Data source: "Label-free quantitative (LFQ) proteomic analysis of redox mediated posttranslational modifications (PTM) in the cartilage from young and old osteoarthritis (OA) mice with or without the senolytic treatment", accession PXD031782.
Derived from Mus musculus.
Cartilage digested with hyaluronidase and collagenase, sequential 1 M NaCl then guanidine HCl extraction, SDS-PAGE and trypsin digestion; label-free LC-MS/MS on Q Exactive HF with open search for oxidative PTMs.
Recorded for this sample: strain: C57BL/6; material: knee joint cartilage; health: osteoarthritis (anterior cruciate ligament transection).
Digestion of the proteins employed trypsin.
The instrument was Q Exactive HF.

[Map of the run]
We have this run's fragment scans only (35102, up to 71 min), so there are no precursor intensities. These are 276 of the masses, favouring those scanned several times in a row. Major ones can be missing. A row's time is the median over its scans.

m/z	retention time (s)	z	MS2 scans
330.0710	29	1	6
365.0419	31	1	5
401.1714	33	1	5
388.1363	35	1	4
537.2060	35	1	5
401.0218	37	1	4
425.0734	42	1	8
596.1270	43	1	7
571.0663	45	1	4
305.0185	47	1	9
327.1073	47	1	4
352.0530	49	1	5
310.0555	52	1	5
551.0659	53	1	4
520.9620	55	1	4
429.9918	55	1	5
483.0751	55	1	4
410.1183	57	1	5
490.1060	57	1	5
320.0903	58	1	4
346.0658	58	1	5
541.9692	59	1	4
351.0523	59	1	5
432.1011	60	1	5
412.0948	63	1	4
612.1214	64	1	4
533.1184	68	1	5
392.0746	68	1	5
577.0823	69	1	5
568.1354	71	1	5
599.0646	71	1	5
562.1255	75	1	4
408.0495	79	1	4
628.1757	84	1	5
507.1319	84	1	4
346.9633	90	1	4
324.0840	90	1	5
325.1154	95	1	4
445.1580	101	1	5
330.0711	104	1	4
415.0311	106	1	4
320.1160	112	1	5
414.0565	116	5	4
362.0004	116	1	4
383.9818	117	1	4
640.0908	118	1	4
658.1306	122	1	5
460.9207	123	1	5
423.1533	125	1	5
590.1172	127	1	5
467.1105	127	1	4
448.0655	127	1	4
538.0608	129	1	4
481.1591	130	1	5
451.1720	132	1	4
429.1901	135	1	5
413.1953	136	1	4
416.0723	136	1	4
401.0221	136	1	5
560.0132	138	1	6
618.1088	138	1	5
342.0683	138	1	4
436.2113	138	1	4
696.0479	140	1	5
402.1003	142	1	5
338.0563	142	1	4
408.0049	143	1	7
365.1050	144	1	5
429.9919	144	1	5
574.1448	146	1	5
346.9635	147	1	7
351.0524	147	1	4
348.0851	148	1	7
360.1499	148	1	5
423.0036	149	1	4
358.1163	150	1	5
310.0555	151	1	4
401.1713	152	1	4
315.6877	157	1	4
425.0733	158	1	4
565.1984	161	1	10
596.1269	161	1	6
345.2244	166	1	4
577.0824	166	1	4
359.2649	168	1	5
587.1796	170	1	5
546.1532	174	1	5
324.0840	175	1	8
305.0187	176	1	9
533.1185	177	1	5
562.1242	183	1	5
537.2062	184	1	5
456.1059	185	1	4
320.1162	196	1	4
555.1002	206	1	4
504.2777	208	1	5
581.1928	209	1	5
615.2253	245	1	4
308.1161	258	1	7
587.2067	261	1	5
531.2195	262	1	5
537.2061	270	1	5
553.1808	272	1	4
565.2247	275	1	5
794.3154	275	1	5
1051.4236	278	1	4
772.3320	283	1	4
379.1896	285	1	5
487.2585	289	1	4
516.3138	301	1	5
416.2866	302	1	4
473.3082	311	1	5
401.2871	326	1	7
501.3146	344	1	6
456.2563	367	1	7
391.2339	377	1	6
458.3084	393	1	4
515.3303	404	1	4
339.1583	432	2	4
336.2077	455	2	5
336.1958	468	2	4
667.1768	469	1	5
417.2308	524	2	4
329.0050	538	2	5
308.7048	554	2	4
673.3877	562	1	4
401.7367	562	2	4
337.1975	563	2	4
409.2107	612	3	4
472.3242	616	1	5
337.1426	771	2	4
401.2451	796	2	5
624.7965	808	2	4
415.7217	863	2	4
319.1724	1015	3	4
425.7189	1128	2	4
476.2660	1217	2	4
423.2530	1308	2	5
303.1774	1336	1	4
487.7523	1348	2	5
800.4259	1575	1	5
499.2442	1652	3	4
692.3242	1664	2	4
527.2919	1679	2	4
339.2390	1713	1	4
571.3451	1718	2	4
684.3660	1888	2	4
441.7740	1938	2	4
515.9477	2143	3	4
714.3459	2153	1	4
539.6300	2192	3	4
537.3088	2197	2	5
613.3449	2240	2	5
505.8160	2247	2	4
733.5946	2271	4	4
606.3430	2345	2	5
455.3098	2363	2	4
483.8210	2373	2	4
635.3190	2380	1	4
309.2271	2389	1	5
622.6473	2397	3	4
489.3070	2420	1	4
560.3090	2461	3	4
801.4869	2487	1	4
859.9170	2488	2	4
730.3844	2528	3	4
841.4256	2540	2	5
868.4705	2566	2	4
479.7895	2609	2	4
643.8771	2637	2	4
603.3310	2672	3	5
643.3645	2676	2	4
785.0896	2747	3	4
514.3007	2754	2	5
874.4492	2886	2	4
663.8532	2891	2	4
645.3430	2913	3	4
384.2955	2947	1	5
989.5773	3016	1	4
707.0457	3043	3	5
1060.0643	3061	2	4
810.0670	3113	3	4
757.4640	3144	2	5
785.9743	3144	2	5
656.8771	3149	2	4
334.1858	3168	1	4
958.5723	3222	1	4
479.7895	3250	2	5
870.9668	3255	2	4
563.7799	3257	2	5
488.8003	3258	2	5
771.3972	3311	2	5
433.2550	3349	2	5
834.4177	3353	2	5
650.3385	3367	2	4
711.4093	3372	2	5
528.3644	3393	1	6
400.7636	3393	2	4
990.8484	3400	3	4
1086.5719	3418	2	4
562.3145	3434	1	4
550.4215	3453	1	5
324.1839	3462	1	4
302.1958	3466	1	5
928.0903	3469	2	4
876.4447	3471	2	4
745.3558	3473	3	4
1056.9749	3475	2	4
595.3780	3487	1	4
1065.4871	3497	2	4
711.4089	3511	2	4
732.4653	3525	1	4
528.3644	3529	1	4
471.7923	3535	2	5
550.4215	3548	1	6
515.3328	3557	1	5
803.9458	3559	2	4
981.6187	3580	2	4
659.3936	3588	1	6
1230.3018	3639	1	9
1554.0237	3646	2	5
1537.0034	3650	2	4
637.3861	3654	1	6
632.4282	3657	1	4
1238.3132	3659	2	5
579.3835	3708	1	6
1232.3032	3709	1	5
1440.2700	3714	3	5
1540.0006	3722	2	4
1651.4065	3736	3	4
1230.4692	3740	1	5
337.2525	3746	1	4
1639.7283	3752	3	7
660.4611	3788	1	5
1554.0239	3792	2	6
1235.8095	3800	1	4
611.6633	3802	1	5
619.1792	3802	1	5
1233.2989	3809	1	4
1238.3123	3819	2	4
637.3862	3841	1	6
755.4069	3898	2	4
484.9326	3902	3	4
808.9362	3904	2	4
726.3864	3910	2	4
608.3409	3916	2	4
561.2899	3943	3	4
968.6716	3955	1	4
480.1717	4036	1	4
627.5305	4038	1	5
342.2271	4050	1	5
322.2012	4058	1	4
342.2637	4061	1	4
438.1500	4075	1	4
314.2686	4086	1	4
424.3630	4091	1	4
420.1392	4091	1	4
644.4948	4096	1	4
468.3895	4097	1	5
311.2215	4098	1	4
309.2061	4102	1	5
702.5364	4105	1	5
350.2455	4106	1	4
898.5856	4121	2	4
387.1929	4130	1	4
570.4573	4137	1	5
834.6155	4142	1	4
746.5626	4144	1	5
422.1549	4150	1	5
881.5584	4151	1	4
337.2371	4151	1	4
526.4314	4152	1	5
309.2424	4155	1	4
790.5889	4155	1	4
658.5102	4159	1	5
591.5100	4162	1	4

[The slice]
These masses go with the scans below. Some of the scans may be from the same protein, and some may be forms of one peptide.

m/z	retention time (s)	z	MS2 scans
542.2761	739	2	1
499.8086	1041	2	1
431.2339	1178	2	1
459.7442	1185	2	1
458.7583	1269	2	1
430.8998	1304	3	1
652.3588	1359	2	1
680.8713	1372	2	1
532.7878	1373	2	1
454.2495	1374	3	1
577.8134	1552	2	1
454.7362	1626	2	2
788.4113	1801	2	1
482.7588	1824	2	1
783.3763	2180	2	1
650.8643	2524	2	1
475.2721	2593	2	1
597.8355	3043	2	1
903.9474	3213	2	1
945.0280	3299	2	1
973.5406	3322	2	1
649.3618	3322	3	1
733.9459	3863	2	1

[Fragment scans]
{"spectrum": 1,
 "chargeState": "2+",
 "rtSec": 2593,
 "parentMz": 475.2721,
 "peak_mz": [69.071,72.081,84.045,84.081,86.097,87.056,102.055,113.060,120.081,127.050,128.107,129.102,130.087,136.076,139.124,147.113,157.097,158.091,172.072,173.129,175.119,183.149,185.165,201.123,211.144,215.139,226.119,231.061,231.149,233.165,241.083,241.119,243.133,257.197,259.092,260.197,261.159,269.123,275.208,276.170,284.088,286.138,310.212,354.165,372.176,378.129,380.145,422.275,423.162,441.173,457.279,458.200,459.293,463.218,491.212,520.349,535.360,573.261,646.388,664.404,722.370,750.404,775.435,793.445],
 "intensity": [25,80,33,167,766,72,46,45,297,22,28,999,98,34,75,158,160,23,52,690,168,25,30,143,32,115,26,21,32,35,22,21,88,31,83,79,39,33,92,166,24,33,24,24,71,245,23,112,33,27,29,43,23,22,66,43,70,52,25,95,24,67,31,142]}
Peak labels: 84.05 E-H2O immonium | 84.08 K-NH3 immonium | 86.10 L/I immonium | 102.06 E immonium | 120.08 F immonium | 129.10 a1 | 130.09 y1-NH3 | 147.11 y1 | 157.10 b1 | 215.14 internal EI-CO | 233.17 internal IF-CO | 241.08 internal EE-H2O | 243.13 internal EI | 257.20 y2-H2O | 259.09 internal EE | 261.16 internal IF | 275.21 y2 | 276.17 internal FK | 286.14 b2 | 354.17 internal EEI-H2O | 372.18 internal EEI | 422.28 y3 | 535.36 y4 | 646.39 y5-H2O | 664.40 y5 | 775.44 y6-H2O | 793.45 y6
Peptide candidates: {"(carb)-IEEIFKK": "90%"}
Protein: Creatine kinase M-type (Ckm, P07310)

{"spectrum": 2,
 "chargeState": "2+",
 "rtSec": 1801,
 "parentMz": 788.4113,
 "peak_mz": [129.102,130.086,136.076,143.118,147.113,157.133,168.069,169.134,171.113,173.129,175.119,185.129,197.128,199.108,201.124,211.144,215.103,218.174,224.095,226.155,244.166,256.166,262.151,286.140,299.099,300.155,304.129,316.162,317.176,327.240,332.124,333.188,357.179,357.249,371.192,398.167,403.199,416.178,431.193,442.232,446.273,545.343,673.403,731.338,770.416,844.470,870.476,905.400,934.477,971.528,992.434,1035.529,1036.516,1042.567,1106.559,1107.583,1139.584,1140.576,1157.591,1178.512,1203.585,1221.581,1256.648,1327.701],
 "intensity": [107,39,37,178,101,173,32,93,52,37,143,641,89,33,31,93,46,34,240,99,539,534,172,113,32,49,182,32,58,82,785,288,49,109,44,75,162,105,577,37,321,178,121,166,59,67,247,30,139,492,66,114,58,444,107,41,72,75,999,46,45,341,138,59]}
Peak labels: 157.13 a2 | 175.12 y1 | 185.13 b2 | 256.17 b3 | 262.15 y2 | 286.14 internal AVD | 316.16 y3-NH3 | 333.19 y3 | 357.18 internal AAVD | 446.27 y4 | 545.34 y5 | 673.40 y6 | 770.42 y7-NH3 | 870.48 y8-CH4SO | 934.48 y8 | 971.53 y9-CH4SO | 1035.53 y9 | 1042.57 y10-CH4SO | 1106.56 y10 | 1157.59 y11-CH4SO | 1203.59 y11-H2O | 1221.58 y11 | 1327.70 y13-CH4SO
Peptide candidates: {"LAAVDATM(ox)NQVLASR": "99%"}
Protein: a variant or close relative of Protein disulfide-isomerase A6 (Pdia6, Q922R8)

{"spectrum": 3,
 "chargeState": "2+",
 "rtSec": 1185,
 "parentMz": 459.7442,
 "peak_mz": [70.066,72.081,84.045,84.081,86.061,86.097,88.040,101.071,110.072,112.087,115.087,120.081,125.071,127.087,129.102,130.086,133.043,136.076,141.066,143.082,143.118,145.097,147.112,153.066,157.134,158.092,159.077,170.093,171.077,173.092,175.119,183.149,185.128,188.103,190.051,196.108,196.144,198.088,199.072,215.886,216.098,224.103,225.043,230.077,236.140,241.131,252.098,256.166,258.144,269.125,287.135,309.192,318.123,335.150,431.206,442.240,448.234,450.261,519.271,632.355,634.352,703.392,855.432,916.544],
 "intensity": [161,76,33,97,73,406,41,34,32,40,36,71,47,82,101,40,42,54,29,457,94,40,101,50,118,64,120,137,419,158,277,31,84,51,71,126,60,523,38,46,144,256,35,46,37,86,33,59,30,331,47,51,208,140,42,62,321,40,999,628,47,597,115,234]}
Peak labels: 86.10 L/I immonium | 112.09 R-NH3 immonium | 133.04 C(cam) immonium | 145.10 internal TA-CO | 157.13 internal AI-CO | 158.09 y1-NH3 | 173.09 internal TA | 175.12 y1 | 185.13 internal AI | 188.10 a2 | 198.09 b2-H2O | 216.10 b2 | 256.17 internal AIA | 269.13 b3-H2O | 287.14 b3 | 318.12 y2-NH3 | 335.15 y2 | 431.21 y3-NH3 | 448.23 y3 | 519.27 y4 | 632.36 y5 | 703.39 y6
Peptide candidates: {"(cam)-GTAIAIC(cam)R": "75%"}
Protein: Sarcoplasmic/endoplasmic reticulum calcium ATPase 1 (Atp2a1, Q8R429), if the peptide is right

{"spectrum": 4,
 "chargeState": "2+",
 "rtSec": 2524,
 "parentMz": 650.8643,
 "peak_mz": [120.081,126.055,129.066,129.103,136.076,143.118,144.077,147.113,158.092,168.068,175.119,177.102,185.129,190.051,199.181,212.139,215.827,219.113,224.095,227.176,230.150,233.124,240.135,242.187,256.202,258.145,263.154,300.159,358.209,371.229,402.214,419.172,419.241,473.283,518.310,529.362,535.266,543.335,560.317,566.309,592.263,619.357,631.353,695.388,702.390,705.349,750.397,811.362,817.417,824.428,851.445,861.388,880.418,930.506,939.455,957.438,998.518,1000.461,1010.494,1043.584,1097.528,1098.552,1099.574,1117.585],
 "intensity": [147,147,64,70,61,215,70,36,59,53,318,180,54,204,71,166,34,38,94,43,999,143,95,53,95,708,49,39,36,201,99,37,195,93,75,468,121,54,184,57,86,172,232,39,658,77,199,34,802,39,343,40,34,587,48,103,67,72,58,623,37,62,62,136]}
Peak labels: 158.09 y1-NH3 | 175.12 y1 | 199.18 internal LL-CO | 227.18 internal LL | 230.15 a2 | 240.14 b2-H2O | 258.15 b2 | 371.23 b3 | 473.28 y4 | 560.32 y5 | 631.35 y6 | 702.39 y7 | 817.42 y8 | 930.51 y9 | 1043.58 y10
Peptide candidates: {"(cam)-SLLLDAASGQLR": "65%"}
Protein: Putative phospholipase B-like 2 (Plbd2, Q3TCN2), if the peptide is right

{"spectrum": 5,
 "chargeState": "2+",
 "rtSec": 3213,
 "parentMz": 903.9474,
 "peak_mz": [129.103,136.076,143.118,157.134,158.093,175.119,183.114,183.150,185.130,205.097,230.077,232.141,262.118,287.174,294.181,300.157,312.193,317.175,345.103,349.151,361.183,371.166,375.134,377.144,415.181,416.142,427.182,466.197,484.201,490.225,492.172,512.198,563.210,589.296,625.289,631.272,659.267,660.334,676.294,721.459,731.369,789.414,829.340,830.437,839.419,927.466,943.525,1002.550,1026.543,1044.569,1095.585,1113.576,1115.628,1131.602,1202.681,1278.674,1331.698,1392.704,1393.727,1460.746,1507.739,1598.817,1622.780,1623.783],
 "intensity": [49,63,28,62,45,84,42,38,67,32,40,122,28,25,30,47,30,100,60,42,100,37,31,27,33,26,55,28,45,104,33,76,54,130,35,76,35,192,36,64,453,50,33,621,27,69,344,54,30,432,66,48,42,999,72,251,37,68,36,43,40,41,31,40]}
Peak labels: 157.13 a2 | 158.09 y1-NH3 | 175.12 y1 | 185.13 b2 | 230.08 internal DN | 232.14 y2 | 262.12 internal NF | 300.16 b3 | 345.10 internal DDN | 349.15 internal NFS | 361.18 y3 | 377.14 internal DNF | 415.18 b4 | 416.14 internal ADDN | 490.23 y4 | 492.17 internal DDNF | 512.20 b5-NH3 | 589.30 y5 | 659.27 b6-NH3 | 660.33 y6 | 676.29 b6 | 731.37 y7 | 830.44 y8 | 943.53 y9 | 1026.54 y10-H2O | 1044.57 y10 | 1113.58 y11-H2O | 1131.60 y11 | 1278.67 y12 | 1392.70 y13 | 1507.74 y14 | 1622.78 y15 | 1623.78 y15 isotope
Peptide candidates: {"LADDNFSTIVAAVEEGR": "99%"}
Protein: Sarcoplasmic/endoplasmic reticulum calcium ATPase 1 (Atp2a1, Q8R429) (or a close relative)

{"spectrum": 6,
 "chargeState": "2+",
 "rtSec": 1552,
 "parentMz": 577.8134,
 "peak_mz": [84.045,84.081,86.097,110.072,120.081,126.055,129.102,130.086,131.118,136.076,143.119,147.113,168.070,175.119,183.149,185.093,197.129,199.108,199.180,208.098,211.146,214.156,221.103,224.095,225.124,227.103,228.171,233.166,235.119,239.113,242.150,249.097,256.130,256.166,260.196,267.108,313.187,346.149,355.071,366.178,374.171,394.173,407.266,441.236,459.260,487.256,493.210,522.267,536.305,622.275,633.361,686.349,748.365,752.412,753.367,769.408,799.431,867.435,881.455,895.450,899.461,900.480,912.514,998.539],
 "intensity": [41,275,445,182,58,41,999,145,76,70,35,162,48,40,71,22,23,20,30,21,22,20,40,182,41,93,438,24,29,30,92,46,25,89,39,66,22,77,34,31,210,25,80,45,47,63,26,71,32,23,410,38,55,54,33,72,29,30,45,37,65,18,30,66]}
Peak labels: 84.05 E-H2O immonium | 84.08 K-NH3 immonium | 86.10 L/I immonium | 110.07 H immonium | 120.08 F immonium | 129.10 a1 | 130.09 y1-NH3 | 147.11 y1 | 199.11 internal PE-CO | 227.10 internal PE | 228.17 a2 | 235.12 internal HP | 239.11 internal EH-CO | 249.10 internal EH-H2O | 256.17 b2 | 260.20 y2 | 267.11 internal EH | 366.18 internal VEH | 374.17 internal PEF | 407.27 y3 | 487.26 internal PEFL | 522.27 b4 | 536.31 y4 | 633.36 y5 | 748.37 b6 | 752.41 y6-H2O | 881.46 y7-H2O | 899.46 y7 | 998.54 y8
Peptide candidates: {"(cam)-VVEHPEFLK": "90%"}
Protein: Gelsolin (Gsn, P13020)

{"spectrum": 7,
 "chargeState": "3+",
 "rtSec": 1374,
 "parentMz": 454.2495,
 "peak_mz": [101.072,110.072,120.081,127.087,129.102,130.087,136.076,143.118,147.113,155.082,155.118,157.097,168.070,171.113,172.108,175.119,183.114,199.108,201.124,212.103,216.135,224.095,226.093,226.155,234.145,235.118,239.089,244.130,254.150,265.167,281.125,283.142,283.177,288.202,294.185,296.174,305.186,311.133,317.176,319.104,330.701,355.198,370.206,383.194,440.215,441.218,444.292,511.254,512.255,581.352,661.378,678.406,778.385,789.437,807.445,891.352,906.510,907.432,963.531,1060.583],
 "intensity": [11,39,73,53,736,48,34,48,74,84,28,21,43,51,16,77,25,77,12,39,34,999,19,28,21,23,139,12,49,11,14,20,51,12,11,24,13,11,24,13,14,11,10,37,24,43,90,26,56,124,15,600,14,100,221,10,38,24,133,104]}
Peak labels: 110.07 H immonium | 127.09 internal GP-CO | 129.10 a1 | 155.08 internal GP | 157.10 b1 | 175.12 y1 | 212.10 internal GPG | 216.14 a2 | 235.12 internal PH | 244.13 b2 | 254.15 internal PGV | 283.14 b3-H2O | 288.20 y2 | 383.19 internal PGVE | 444.29 y4 | 581.35 y5 | 661.38 y6-NH3 | 678.41 y6 | 789.44 y7-H2O | 807.45 y7 | 906.51 y8 | 963.53 y9 | 1060.58 y10
Peptide candidates: {"(cam)-VSGPGVEPHGVLR": "85%"}
Protein: Filamin-C (Flnc, Q8VHX6)

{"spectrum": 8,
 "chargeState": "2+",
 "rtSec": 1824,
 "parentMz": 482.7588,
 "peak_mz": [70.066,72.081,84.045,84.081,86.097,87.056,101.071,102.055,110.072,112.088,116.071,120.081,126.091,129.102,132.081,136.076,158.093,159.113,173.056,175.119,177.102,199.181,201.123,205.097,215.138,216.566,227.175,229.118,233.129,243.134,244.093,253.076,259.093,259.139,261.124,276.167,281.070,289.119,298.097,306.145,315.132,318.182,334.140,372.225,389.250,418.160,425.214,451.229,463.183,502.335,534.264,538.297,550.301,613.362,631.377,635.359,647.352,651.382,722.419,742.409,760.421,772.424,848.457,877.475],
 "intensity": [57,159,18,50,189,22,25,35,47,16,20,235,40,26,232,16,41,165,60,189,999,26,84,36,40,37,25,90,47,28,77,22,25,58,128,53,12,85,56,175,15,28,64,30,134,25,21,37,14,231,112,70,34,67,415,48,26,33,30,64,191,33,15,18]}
Peak labels: 84.05 E-H2O immonium | 86.10 L/I immonium | 102.06 E immonium | 112.09 R-NH3 immonium | 120.08 F immonium | 158.09 y1-NH3 | 175.12 y1 | 177.10 a1 | 199.18 internal IL-CO | 205.10 b1 | 215.14 internal LT | 227.18 internal IL | 243.13 internal EI | 259.09 internal EE | 259.14 y2-NH3 | 276.17 y2 | 306.15 a2 | 334.14 b2 | 372.23 y3-NH3 | 389.25 y3 | 463.18 b3 | 502.34 y4 | 613.36 y5-H2O | 631.38 y5 | 742.41 y6-H2O | 760.42 y6
Peptide candidates: {"(cam)-FEEILTR": "85%"}
Protein: Creatine kinase M-type (Ckm, P07310)

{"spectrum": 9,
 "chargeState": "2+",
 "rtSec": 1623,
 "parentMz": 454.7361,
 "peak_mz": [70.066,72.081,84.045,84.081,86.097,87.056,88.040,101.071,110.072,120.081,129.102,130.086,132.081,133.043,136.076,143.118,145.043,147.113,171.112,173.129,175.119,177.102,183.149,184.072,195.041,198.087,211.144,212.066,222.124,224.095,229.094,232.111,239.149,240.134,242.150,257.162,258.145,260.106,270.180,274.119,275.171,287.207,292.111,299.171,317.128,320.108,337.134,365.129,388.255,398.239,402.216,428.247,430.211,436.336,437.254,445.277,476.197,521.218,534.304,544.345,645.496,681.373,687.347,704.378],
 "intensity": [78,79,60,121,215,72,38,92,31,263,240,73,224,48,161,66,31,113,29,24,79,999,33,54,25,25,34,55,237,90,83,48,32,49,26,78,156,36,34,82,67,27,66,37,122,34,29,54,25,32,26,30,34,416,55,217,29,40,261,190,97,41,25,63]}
Peak labels: 72.08 V immonium | 84.05 Q-NH3 immonium | 84.08 K-NH3 immonium | 86.10 L/I immonium | 101.07 Q immonium | 120.08 F immonium | 129.10 y1-H2O | 130.09 y1-NH3 | 133.04 C(cam) immonium | 143.12 internal GL-CO | 147.11 y1 | 171.11 internal GL | 177.10 a1 | 232.11 internal C(cam)V-CO | 242.15 internal LQ | 257.16 y2-H2O | 258.15 y2-NH3 | 260.11 internal C(cam)V | 270.18 internal VGL | 275.17 y2 | 299.17 internal GLQ | 317.13 internal C(cam)VG | 337.13 a2 | 365.13 b2 | 388.26 y3 | 398.24 internal VGLQ | 428.25 y4-NH3 | 430.21 internal C(cam)VGL | 445.28 y4 | 521.22 b4 | 544.35 y5 | 687.35 y6-NH3 | 704.38 y6
Peptide candidates: {"(cam)-FC(cam)VGLQK": "90%"}
Protein: Creatine kinase M-type (Ckm, P07310)

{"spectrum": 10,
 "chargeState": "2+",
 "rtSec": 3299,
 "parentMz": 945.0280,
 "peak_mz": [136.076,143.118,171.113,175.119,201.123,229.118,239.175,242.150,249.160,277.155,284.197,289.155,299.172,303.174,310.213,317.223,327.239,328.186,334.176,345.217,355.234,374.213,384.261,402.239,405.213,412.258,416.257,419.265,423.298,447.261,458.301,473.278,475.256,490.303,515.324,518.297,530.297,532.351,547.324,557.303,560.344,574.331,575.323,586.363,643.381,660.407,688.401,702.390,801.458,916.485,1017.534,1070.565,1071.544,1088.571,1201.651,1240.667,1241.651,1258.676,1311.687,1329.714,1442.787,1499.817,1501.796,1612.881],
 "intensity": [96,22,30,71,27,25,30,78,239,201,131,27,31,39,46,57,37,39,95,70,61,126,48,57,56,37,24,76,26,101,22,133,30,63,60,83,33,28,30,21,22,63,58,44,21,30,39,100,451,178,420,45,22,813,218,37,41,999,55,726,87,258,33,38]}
Peak labels: 136.08 Y immonium | 143.12 internal IG-CO | 171.11 internal IG | 175.12 y1 | 201.12 internal TV | 242.15 internal GLA | 249.16 a2 | 277.16 b2 | 284.20 internal IGL | 299.17 internal VAQ | 303.17 y2 | 334.18 internal YIG | 355.23 internal IGLA | 374.21 y3 | 419.27 a4 | 447.26 b4 | 473.28 y4 | 532.35 a5 | 557.30 y5-NH3 | 560.34 b5 | 574.33 y5 | 660.41 a7 | 688.40 b7 | 702.39 y6 | 801.46 y7 | 916.49 y8 | 1017.53 y9 | 1070.57 y10-H2O | 1071.54 y10-NH3 | 1088.57 y10 | 1201.65 y11 | 1240.67 y12-H2O | 1241.65 y12-NH3 | 1258.68 y12 | 1329.71 y13 | 1442.79 y14 | 1499.82 y15
Peptide candidates: {"LYIGLAGLATDVQTVAQR": "99%"}
Protein: Proteasome subunit beta type-3 (Psmb3, Q9R1P1)

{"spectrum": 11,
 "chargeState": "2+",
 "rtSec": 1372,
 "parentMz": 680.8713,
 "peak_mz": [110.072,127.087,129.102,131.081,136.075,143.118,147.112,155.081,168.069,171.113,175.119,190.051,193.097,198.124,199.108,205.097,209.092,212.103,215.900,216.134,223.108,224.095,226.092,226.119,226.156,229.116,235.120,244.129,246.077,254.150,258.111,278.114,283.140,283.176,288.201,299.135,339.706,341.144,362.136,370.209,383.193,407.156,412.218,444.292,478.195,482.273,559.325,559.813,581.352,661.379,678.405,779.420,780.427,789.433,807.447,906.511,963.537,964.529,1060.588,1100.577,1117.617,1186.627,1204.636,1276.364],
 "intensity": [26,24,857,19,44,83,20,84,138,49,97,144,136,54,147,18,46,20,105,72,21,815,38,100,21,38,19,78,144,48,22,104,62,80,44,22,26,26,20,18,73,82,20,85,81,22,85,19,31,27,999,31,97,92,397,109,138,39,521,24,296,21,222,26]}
Same neutral mass as scan 7, at another charge and at about the same time. Recurring here: scan 7's y2, y4, y5, y6, y7, y8, y9 and y10.
Peak labels: 110.07 H immonium | 127.09 internal GP-CO | 129.10 a1 | 155.08 internal GP | 175.12 y1 | 212.10 internal GPG | 216.13 a2 | 226.12 b2-H2O | 229.12 internal VE | 235.12 internal PH | 244.13 b2 | 254.15 internal PGV | 283.14 b3-H2O | 288.20 y2 | 299.14 internal SGPG | 339.71 y6++ | 383.19 internal PGVE | 444.29 y4 | 482.27 y9++ | 581.35 y5 | 661.38 y6-NH3 | 678.41 y6 | 789.43 y7-H2O | 807.45 y7 | 906.51 y8 | 963.54 y9 | 1060.59 y10 | 1100.58 y11-NH3 | 1117.62 y11 | 1186.63 b12 | 1204.64 y12
Peptide candidates: {"(cam)-VSGPGVEPHGVLR": "85%"}
Protein: Filamin-C (Flnc, Q8VHX6)

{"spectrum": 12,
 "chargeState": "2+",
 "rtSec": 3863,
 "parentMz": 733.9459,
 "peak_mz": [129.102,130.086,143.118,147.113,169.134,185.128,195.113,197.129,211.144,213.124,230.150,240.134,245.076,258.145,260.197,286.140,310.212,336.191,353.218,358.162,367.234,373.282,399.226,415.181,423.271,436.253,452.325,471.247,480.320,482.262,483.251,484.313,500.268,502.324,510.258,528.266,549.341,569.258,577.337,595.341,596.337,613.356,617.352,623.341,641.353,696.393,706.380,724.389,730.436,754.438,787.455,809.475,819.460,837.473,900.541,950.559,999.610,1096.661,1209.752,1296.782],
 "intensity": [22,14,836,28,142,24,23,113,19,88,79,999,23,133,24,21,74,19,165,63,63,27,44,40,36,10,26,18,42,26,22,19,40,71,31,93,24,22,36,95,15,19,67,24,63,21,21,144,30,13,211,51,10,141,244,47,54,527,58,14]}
Peak labels: 129.10 y1-H2O | 130.09 y1-NH3 | 143.12 a1 | 147.11 y1 | 169.13 internal PV-CO | 197.13 internal PV | 211.14 internal LP | 230.15 a2 | 240.13 b2-H2O | 245.08 internal DE | 258.15 b2 | 260.20 y2 | 286.14 internal GLD | 310.21 internal LPV | 353.22 b3-H2O | 358.16 internal LDE | 367.23 internal PVIG | 373.28 y3 | 399.23 internal IGLD | 415.18 internal GLDE | 471.25 internal LDEL | 480.32 internal PVIGL | 484.31 y4-H2O | 502.32 y4 | 549.34 b5-H2O | 595.34 internal PVIGLD | 617.35 y5 | 730.44 y6 | 787.46 y7 | 900.54 y8 | 999.61 y9 | 1096.66 y10 | 1209.75 y11 | 1296.78 y12
Peptide candidates: {"(cam)-ISLPVIGLDELLK": "85%"}
Protein: Sarcoplasmic/endoplasmic reticulum calcium ATPase 1 (Atp2a1, Q8R429)

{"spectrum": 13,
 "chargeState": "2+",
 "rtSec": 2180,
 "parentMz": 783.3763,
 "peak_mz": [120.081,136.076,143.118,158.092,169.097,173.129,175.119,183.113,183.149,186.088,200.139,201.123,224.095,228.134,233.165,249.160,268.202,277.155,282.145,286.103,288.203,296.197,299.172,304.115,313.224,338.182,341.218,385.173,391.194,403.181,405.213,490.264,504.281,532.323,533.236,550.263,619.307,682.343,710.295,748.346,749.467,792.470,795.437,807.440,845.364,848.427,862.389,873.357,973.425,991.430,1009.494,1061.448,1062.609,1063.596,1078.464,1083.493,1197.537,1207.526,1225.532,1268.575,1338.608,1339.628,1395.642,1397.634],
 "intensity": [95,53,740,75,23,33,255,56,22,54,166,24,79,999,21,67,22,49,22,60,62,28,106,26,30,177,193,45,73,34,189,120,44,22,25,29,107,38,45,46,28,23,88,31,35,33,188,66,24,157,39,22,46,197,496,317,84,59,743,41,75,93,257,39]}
Peak labels: 120.08 F immonium | 143.12 a1 | 158.09 y1-NH3 | 173.13 internal VT-CO | 175.12 y1 | 183.11 internal VT-H2O | 200.14 a2 | 201.12 internal VT | 228.13 b2 | 313.22 a3 | 341.22 b3 | 391.19 y3 | 405.21 internal GIFS | 490.26 y4 | 619.31 y5 | 748.35 y6 | 845.36 y7-NH3 | 862.39 y7 | 973.43 y8-H2O | 991.43 y8 | 1061.45 y9-NH3 | 1078.46 y9 | 1207.53 y10-H2O | 1225.53 y10 | 1338.61 y11 | 1395.64 y12
Peptide candidates: {"(cam)-IGIFSENEEVTDR": "85%"}
Protein: Sarcoplasmic/endoplasmic reticulum calcium ATPase 1 (Atp2a1, Q8R429)

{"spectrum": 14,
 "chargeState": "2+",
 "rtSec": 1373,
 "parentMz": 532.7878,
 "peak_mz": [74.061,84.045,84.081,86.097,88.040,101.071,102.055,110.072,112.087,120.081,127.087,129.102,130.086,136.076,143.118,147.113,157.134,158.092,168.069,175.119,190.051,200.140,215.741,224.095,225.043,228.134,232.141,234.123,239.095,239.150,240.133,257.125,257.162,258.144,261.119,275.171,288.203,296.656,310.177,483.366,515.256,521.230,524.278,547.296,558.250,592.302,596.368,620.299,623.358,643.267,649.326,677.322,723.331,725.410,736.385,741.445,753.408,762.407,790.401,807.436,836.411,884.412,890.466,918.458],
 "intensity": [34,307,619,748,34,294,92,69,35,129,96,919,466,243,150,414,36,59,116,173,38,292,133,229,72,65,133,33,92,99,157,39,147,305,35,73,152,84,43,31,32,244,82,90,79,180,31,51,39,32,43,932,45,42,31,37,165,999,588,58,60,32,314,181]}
Relative to scan 9, this peptide measures about 156.10 Da heavier. The peaks in common include scan 9's y1 and y2. Moved by the same mass: scan 9's b2 to 521.23 (b3 here), b4 to 677.32 (b5 here).
Peak labels: 84.05 Q-NH3 immonium | 84.08 K-NH3 immonium | 86.10 L/I immonium | 101.07 Q immonium | 112.09 R-NH3 immonium | 120.08 F immonium | 129.10 y1-H2O | 130.09 y1-NH3 | 147.11 y1 | 257.16 y2-H2O | 258.14 y2-NH3 | 275.17 y2 | 521.23 b3 | 524.28 prec-NH3++ | 592.30 a4 | 620.30 b4 | 649.33 a5 | 677.32 b5 | 762.41 a6 | 790.40 b6 | 890.47 a7 | 918.46 b7
Peptide candidates: {"(cam)-RFC(cam)VGLQK": "60%"}
Protein: Creatine kinase M-type (Ckm, P07310), if the peptide is right

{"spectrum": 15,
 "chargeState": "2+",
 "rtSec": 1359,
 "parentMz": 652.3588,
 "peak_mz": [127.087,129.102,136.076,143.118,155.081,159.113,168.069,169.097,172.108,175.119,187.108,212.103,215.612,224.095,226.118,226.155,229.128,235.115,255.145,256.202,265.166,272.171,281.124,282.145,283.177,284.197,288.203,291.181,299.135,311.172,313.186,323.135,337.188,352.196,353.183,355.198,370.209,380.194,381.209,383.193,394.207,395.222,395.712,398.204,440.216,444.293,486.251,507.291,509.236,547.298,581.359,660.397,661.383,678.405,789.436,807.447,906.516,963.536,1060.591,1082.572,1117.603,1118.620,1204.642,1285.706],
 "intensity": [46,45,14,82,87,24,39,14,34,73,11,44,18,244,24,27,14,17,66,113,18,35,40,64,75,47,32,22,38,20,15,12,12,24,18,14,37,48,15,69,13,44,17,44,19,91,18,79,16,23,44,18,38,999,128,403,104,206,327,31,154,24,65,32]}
Compared with scan 7, this peptide measures about 57.02 Da lighter. Shared peaks include scan 7's y1, y2, y4, y6, y7, y8, y9 and y10. Moved by the same mass: scan 7's b2 to 187.11.
Peak labels: 127.09 internal GP-CO | 155.08 internal GP | 159.11 a2 | 169.10 b2-H2O | 175.12 y1 | 187.11 b2 | 212.10 internal GPG | 226.12 b3-H2O | 288.20 y2 | 299.14 internal SGPG | 311.17 internal GPGV | 370.21 a5 | 380.19 b5-H2O | 383.19 internal PGVE | 395.22 y7-H2O++ | 395.71 y7-NH3++ | 398.20 b5 | 444.29 y4 | 661.38 y6-NH3 | 678.41 y6 | 789.44 y7-H2O | 807.45 y7 | 906.52 y8 | 963.54 y9 | 1060.59 y10 | 1117.60 y11 | 1204.64 y12
Peptide candidates: {"VSGPGVEPHGVLR": "99%"}
Protein: Filamin-C (Flnc, Q8VHX6)

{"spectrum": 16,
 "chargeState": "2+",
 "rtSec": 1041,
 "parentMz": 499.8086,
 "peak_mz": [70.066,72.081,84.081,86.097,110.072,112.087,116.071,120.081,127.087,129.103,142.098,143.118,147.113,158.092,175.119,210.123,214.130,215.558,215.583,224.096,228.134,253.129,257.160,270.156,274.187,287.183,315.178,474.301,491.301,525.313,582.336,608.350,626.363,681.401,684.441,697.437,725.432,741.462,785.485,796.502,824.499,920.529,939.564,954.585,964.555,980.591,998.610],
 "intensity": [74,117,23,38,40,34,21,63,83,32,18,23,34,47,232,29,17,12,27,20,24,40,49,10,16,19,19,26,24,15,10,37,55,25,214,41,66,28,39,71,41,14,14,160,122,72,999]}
Peak labels: 70.07 P immonium | 72.08 V immonium | 86.10 L/I immonium | 112.09 R-NH3 immonium | 158.09 y1-NH3 | 175.12 y1 | 214.13 b1 | 257.16 y2-NH3 | 274.19 y2 | 287.18 a2 | 315.18 b2 | 474.30 y4 | 491.30 prec-NH3++ | 525.31 b4 | 608.35 b5-H2O | 626.36 b5 | 684.44 y6 | 697.44 a6 | 725.43 b6 | 785.49 y7 | 796.50 a7 | 824.50 b7 | 998.61 prec
Peptide candidates: {"(cam)-RTPITVVR": "85%"}
Protein: Gelsolin (Gsn, P13020)

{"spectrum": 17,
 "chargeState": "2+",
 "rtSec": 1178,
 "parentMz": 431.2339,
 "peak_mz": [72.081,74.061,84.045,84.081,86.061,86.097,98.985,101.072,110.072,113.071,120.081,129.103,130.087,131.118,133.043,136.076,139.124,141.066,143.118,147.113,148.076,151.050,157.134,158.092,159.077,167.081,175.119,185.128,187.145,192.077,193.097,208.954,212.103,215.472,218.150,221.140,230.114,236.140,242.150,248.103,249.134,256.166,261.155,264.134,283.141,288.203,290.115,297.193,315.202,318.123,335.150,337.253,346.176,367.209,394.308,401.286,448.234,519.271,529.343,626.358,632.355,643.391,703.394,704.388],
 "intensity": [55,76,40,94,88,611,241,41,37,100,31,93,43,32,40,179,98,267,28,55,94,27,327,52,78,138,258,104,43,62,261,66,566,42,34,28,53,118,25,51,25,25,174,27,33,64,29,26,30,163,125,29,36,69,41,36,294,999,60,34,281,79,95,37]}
Peak labels: 74.06 T immonium | 86.10 L/I immonium | 133.04 C(cam) immonium | 141.07 b2-H2O | 157.13 internal AI-CO | 158.09 y1-NH3 | 159.08 b2 | 175.12 y1 | 185.13 internal AI | 212.10 b3-H2O | 230.11 b3 | 256.17 internal AIA | 318.12 y2-NH3 | 335.15 y2 | 448.23 y3 | 519.27 y4 | 632.36 y5 | 703.39 y6
Peptide candidates: {"GTAIAIC(cam)R": "99%"}
Protein: Sarcoplasmic/endoplasmic reticulum calcium ATPase 1 (Atp2a1, Q8R429)

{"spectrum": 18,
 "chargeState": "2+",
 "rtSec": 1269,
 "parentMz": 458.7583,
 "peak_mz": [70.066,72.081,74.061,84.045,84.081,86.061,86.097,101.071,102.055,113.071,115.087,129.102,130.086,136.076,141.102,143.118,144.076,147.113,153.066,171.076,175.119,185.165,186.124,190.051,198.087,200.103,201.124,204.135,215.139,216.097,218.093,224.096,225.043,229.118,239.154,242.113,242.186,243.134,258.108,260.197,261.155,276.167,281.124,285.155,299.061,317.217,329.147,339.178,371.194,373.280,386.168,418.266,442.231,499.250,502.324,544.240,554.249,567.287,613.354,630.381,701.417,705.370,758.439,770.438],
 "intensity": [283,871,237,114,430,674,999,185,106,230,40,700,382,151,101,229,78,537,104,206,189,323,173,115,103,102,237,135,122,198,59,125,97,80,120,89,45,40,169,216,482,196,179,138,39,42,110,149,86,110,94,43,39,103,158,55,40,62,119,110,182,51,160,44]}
Peak labels: 74.06 T immonium | 84.05 E-H2O immonium | 84.08 K-NH3 immonium | 86.10 L/I immonium | 101.07 Q immonium | 102.06 E immonium | 129.10 y1-H2O | 130.09 y1-NH3 | 147.11 y1 | 198.09 b2-H2O | 216.10 b2 | 242.19 y2-H2O | 260.20 y2 | 329.15 internal AQE | 371.19 internal QEL | 373.28 y3 | 386.17 internal GAQE | 442.23 internal AQEL | 502.32 y4 | 544.24 b5 | 613.35 y5-NH3 | 630.38 y5 | 701.42 y6 | 758.44 y7
Peptide candidates: {"(cam)-TGAQELLK": "85%"}
Protein: Gelsolin (Gsn, P13020)

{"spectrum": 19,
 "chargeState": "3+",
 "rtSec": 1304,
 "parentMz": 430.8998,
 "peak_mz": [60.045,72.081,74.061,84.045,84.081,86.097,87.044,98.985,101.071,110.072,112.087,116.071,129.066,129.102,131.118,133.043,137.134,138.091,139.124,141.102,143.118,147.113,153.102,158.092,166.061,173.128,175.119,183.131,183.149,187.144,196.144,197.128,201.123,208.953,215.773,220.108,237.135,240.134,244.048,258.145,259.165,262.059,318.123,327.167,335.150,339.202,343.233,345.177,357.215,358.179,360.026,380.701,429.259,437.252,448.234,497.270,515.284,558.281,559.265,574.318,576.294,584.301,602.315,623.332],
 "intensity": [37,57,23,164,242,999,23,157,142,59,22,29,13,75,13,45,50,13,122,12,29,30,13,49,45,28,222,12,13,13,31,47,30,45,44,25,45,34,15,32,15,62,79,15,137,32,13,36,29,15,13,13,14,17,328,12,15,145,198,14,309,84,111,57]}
Peak labels: 60.05 S immonium | 72.08 V immonium | 74.06 T immonium | 84.05 E-H2O immonium | 84.08 K-NH3 immonium | 86.10 L/I immonium | 101.07 Q immonium | 112.09 R-NH3 immonium | 133.04 C(cam) immonium | 158.09 y1-NH3 | 173.13 internal VT-CO | 175.12 y1 | 201.12 internal VT | 240.13 b2-H2O | 258.15 b2 | 318.12 y2-NH3 | 335.15 y2 | 339.20 b3-H2O | 345.18 internal VTGS | 357.22 b3 | 448.23 y3 | 497.27 b5-H2O | 515.28 b5 | 558.28 y4-H2O | 559.27 y4-NH3 | 574.32 a6 | 576.29 y4 | 584.30 b6-H2O | 602.32 b6
Peptide candidates: {"KEVTGSIQLC(cam)R": "99%"}
Protein: Sarcoplasmic/endoplasmic reticulum calcium ATPase 1 (Atp2a1, Q8R429)

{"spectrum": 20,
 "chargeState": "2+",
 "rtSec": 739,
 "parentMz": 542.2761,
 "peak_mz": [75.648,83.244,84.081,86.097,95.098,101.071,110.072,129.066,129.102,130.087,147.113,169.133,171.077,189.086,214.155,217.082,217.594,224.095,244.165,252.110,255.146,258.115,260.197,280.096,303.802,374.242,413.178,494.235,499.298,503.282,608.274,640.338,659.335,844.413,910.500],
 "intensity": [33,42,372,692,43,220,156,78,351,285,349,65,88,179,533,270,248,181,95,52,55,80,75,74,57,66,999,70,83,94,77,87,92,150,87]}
Peak labels: 84.08 K-NH3 immonium | 86.10 L/I immonium | 110.07 H immonium | 129.10 y1-H2O | 130.09 y1-NH3 | 147.11 y1 | 189.09 a2 | 217.08 b2 | 260.20 y2 | 374.24 y3 | 494.24 internal LNHE | 503.28 y4 | 640.34 y5
Peptide candidates: {"TDLNHENLK": "95%"}
Protein: Creatine kinase M-type (Ckm, P07310)

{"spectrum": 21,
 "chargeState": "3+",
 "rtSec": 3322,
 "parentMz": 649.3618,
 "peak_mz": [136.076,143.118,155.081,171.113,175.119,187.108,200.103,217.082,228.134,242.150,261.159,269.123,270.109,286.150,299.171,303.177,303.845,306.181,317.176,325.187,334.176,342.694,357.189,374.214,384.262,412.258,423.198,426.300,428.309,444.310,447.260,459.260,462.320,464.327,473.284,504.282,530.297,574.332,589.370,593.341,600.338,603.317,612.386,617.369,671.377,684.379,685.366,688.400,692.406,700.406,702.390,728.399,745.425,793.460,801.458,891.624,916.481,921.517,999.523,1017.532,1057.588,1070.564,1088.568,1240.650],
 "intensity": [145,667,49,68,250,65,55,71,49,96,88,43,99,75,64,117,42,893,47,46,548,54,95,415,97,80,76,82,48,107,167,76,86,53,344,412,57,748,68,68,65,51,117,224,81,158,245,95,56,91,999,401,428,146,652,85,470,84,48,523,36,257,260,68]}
Compared with scan 10, the neutral mass is about 57.02 Da heavier. The peaks in common include that scan's y3, y4, y5, y6, y7, y8, y9 and y10. Shifted by that mass: scan 10's b2 to 334.18, b4 to 504.28, b5 to 617.37, b7 to 745.43.
Peak labels: 136.08 Y immonium | 143.12 a1 | 171.11 b1 | 175.12 y1 | 200.10 internal AQ | 217.08 internal TD | 228.13 internal VQ | 242.15 internal GLA | 286.15 y2-NH3 | 299.17 internal VAQ | 303.18 y2 | 306.18 a2 | 334.18 b2 | 342.69 y6-H2O++ | 357.19 y3-NH3 | 374.21 y3 | 447.26 b3 | 473.28 y4 | 504.28 b4 | 574.33 y5 | 589.37 a5 | 617.37 b5 | 684.38 y6-H2O | 685.37 y6-NH3 | 688.40 b6 | 702.39 y6 | 745.43 b7 | 801.46 y7 | 916.48 y8 | 999.52 y9-H2O | 1017.53 y9 | 1070.56 y10-H2O | 1088.57 y10
Peptide candidates: {"(cam)-LYIGLAGLATDVQTVAQR": "90%"}
Protein: Proteasome subunit beta type-3 (Psmb3, Q9R1P1)

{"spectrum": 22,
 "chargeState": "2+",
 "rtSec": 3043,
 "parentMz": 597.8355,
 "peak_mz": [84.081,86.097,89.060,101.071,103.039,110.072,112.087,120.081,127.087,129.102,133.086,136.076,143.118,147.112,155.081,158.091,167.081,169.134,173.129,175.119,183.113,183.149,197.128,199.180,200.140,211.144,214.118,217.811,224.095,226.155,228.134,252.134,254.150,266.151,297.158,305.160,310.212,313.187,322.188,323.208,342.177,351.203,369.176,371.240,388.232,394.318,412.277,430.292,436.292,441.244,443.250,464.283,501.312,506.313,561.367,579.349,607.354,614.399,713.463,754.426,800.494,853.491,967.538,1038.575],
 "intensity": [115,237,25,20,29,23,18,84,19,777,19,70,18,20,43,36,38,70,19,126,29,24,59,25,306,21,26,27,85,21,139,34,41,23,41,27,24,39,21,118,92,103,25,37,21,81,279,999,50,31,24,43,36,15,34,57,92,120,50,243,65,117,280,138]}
Peak labels: 86.10 L/I immonium | 112.09 R-NH3 immonium | 120.08 F immonium | 129.10 a1 | 158.09 y1-NH3 | 175.12 y1 | 200.14 a2 | 214.12 internal NV | 228.13 b2 | 305.16 y2-NH3 | 322.19 y2 | 342.18 b3 | 441.24 b4 | 506.31 y4 | 607.35 y5 | 754.43 y6 | 853.49 y7 | 967.54 y8 | 1038.58 y9
Peptide candidates: {"(cam)-VANVFTLAFR": "85%"}
Protein: Eosinophil peroxidase (Epx, P49290)

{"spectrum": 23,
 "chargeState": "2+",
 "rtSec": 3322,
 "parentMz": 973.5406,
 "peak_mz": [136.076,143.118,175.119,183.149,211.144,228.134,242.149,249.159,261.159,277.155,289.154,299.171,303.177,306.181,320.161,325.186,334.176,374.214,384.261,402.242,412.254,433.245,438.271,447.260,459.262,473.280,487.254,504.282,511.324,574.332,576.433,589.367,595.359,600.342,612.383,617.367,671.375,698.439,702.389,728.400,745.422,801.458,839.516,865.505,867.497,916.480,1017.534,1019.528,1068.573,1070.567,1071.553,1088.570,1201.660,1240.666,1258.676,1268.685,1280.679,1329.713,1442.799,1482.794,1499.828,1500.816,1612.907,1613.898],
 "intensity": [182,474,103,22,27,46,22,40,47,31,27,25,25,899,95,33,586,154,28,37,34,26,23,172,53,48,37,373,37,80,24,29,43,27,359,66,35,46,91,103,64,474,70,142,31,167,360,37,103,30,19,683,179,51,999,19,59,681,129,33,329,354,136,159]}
Peak labels: 136.08 Y immonium | 143.12 a1 | 175.12 y1 | 228.13 internal VQ | 242.15 internal GLA | 249.16 internal YI-CO | 277.16 internal YI | 299.17 internal VAQ | 303.18 y2 | 306.18 a2 | 334.18 b2 | 374.21 y3 | 447.26 b3 | 473.28 y4 | 504.28 b4 | 574.33 y5 | 589.37 a5 | 617.37 b5 | 702.39 y6 | 745.42 b7 | 801.46 y7 | 916.48 y8 | 1017.53 y9 | 1070.57 y10-H2O | 1071.55 y10-NH3 | 1088.57 y10 | 1201.66 y11 | 1240.67 y12-H2O | 1258.68 y12 | 1329.71 y13 | 1442.80 y14 | 1482.79 y15-NH3 | 1499.83 y15 | 1612.91 y16 | 1613.90 y16 isotope
Peptide candidates: {"(cam)-LYIGLAGLATDVQTVAQR": "45%"}
Protein: Proteasome subunit beta type-3 (Psmb3, Q9R1P1), if the peptide is right

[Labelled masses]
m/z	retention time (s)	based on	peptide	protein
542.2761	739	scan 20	TDLNHENLK	Ckm
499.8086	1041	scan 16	(cam)-RTPITVVR	Gsn
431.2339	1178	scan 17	GTAIAIC(cam)R	Atp2a1
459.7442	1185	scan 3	(cam)-GTAIAIC(cam)R (uncertain)	Atp2a1, if the peptide is right
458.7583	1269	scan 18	(cam)-TGAQELLK	Gsn
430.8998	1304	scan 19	KEVTGSIQLC(cam)R	Atp2a1
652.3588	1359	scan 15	VSGPGVEPHGVLR	Flnc
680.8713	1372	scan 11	(cam)-VSGPGVEPHGVLR	Flnc
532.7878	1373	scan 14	(cam)-RFC(cam)VGLQK (uncertain)	Ckm, if the peptide is right
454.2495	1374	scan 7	(cam)-VSGPGVEPHGVLR	Flnc
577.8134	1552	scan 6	(cam)-VVEHPEFLK	Gsn
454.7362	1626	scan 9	(cam)-FC(cam)VGLQK	Ckm
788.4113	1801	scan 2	LAAVDATM(ox)NQVLASR	a variant or close relative of Pdia6
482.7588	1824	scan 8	(cam)-FEEILTR	Ckm
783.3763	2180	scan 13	(cam)-IGIFSENEEVTDR	Atp2a1
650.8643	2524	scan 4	(cam)-SLLLDAASGQLR (uncertain)	Plbd2, if the peptide is right
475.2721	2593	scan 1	(carb)-IEEIFKK	Ckm
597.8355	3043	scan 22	(cam)-VANVFTLAFR	Epx
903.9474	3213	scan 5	LADDNFSTIVAAVEEGR	Atp2a1 (or a close relative)
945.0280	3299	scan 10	LYIGLAGLATDVQTVAQR	Psmb3
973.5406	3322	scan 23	(cam)-LYIGLAGLATDVQTVAQR (only a guess)	Psmb3, if the peptide is right
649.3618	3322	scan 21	(cam)-LYIGLAGLATDVQTVAQR	Psmb3
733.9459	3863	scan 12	(cam)-ISLPVIGLDELLK	Atp2a1

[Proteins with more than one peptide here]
- Scans 1, 8, 9 and 20: 4 peptides of Creatine kinase M-type (Ckm, P07310). These scans cover residues 108-116, 253-266 and 308-314 of its 381 residues. Scan 14 may belong here too.
- Scans 5, 12, 13, 17 and 19: 5 peptides of Sarcoplasmic/endoplasmic reticulum calcium ATPase 1 (Atp2a1, Q8R429). These scans cover residues 605-615, 630-637, 639-651, 735-751 and 973-985 of its 994 residues. 1 of the peptides could also come from a close relative. Scan 3 may belong here too.
- Scans 6, 16 and 18: 3 peptides of Gelsolin (Gsn, P13020). These scans cover residues 51-59, 614-621 and 739-746 of its 780 residues.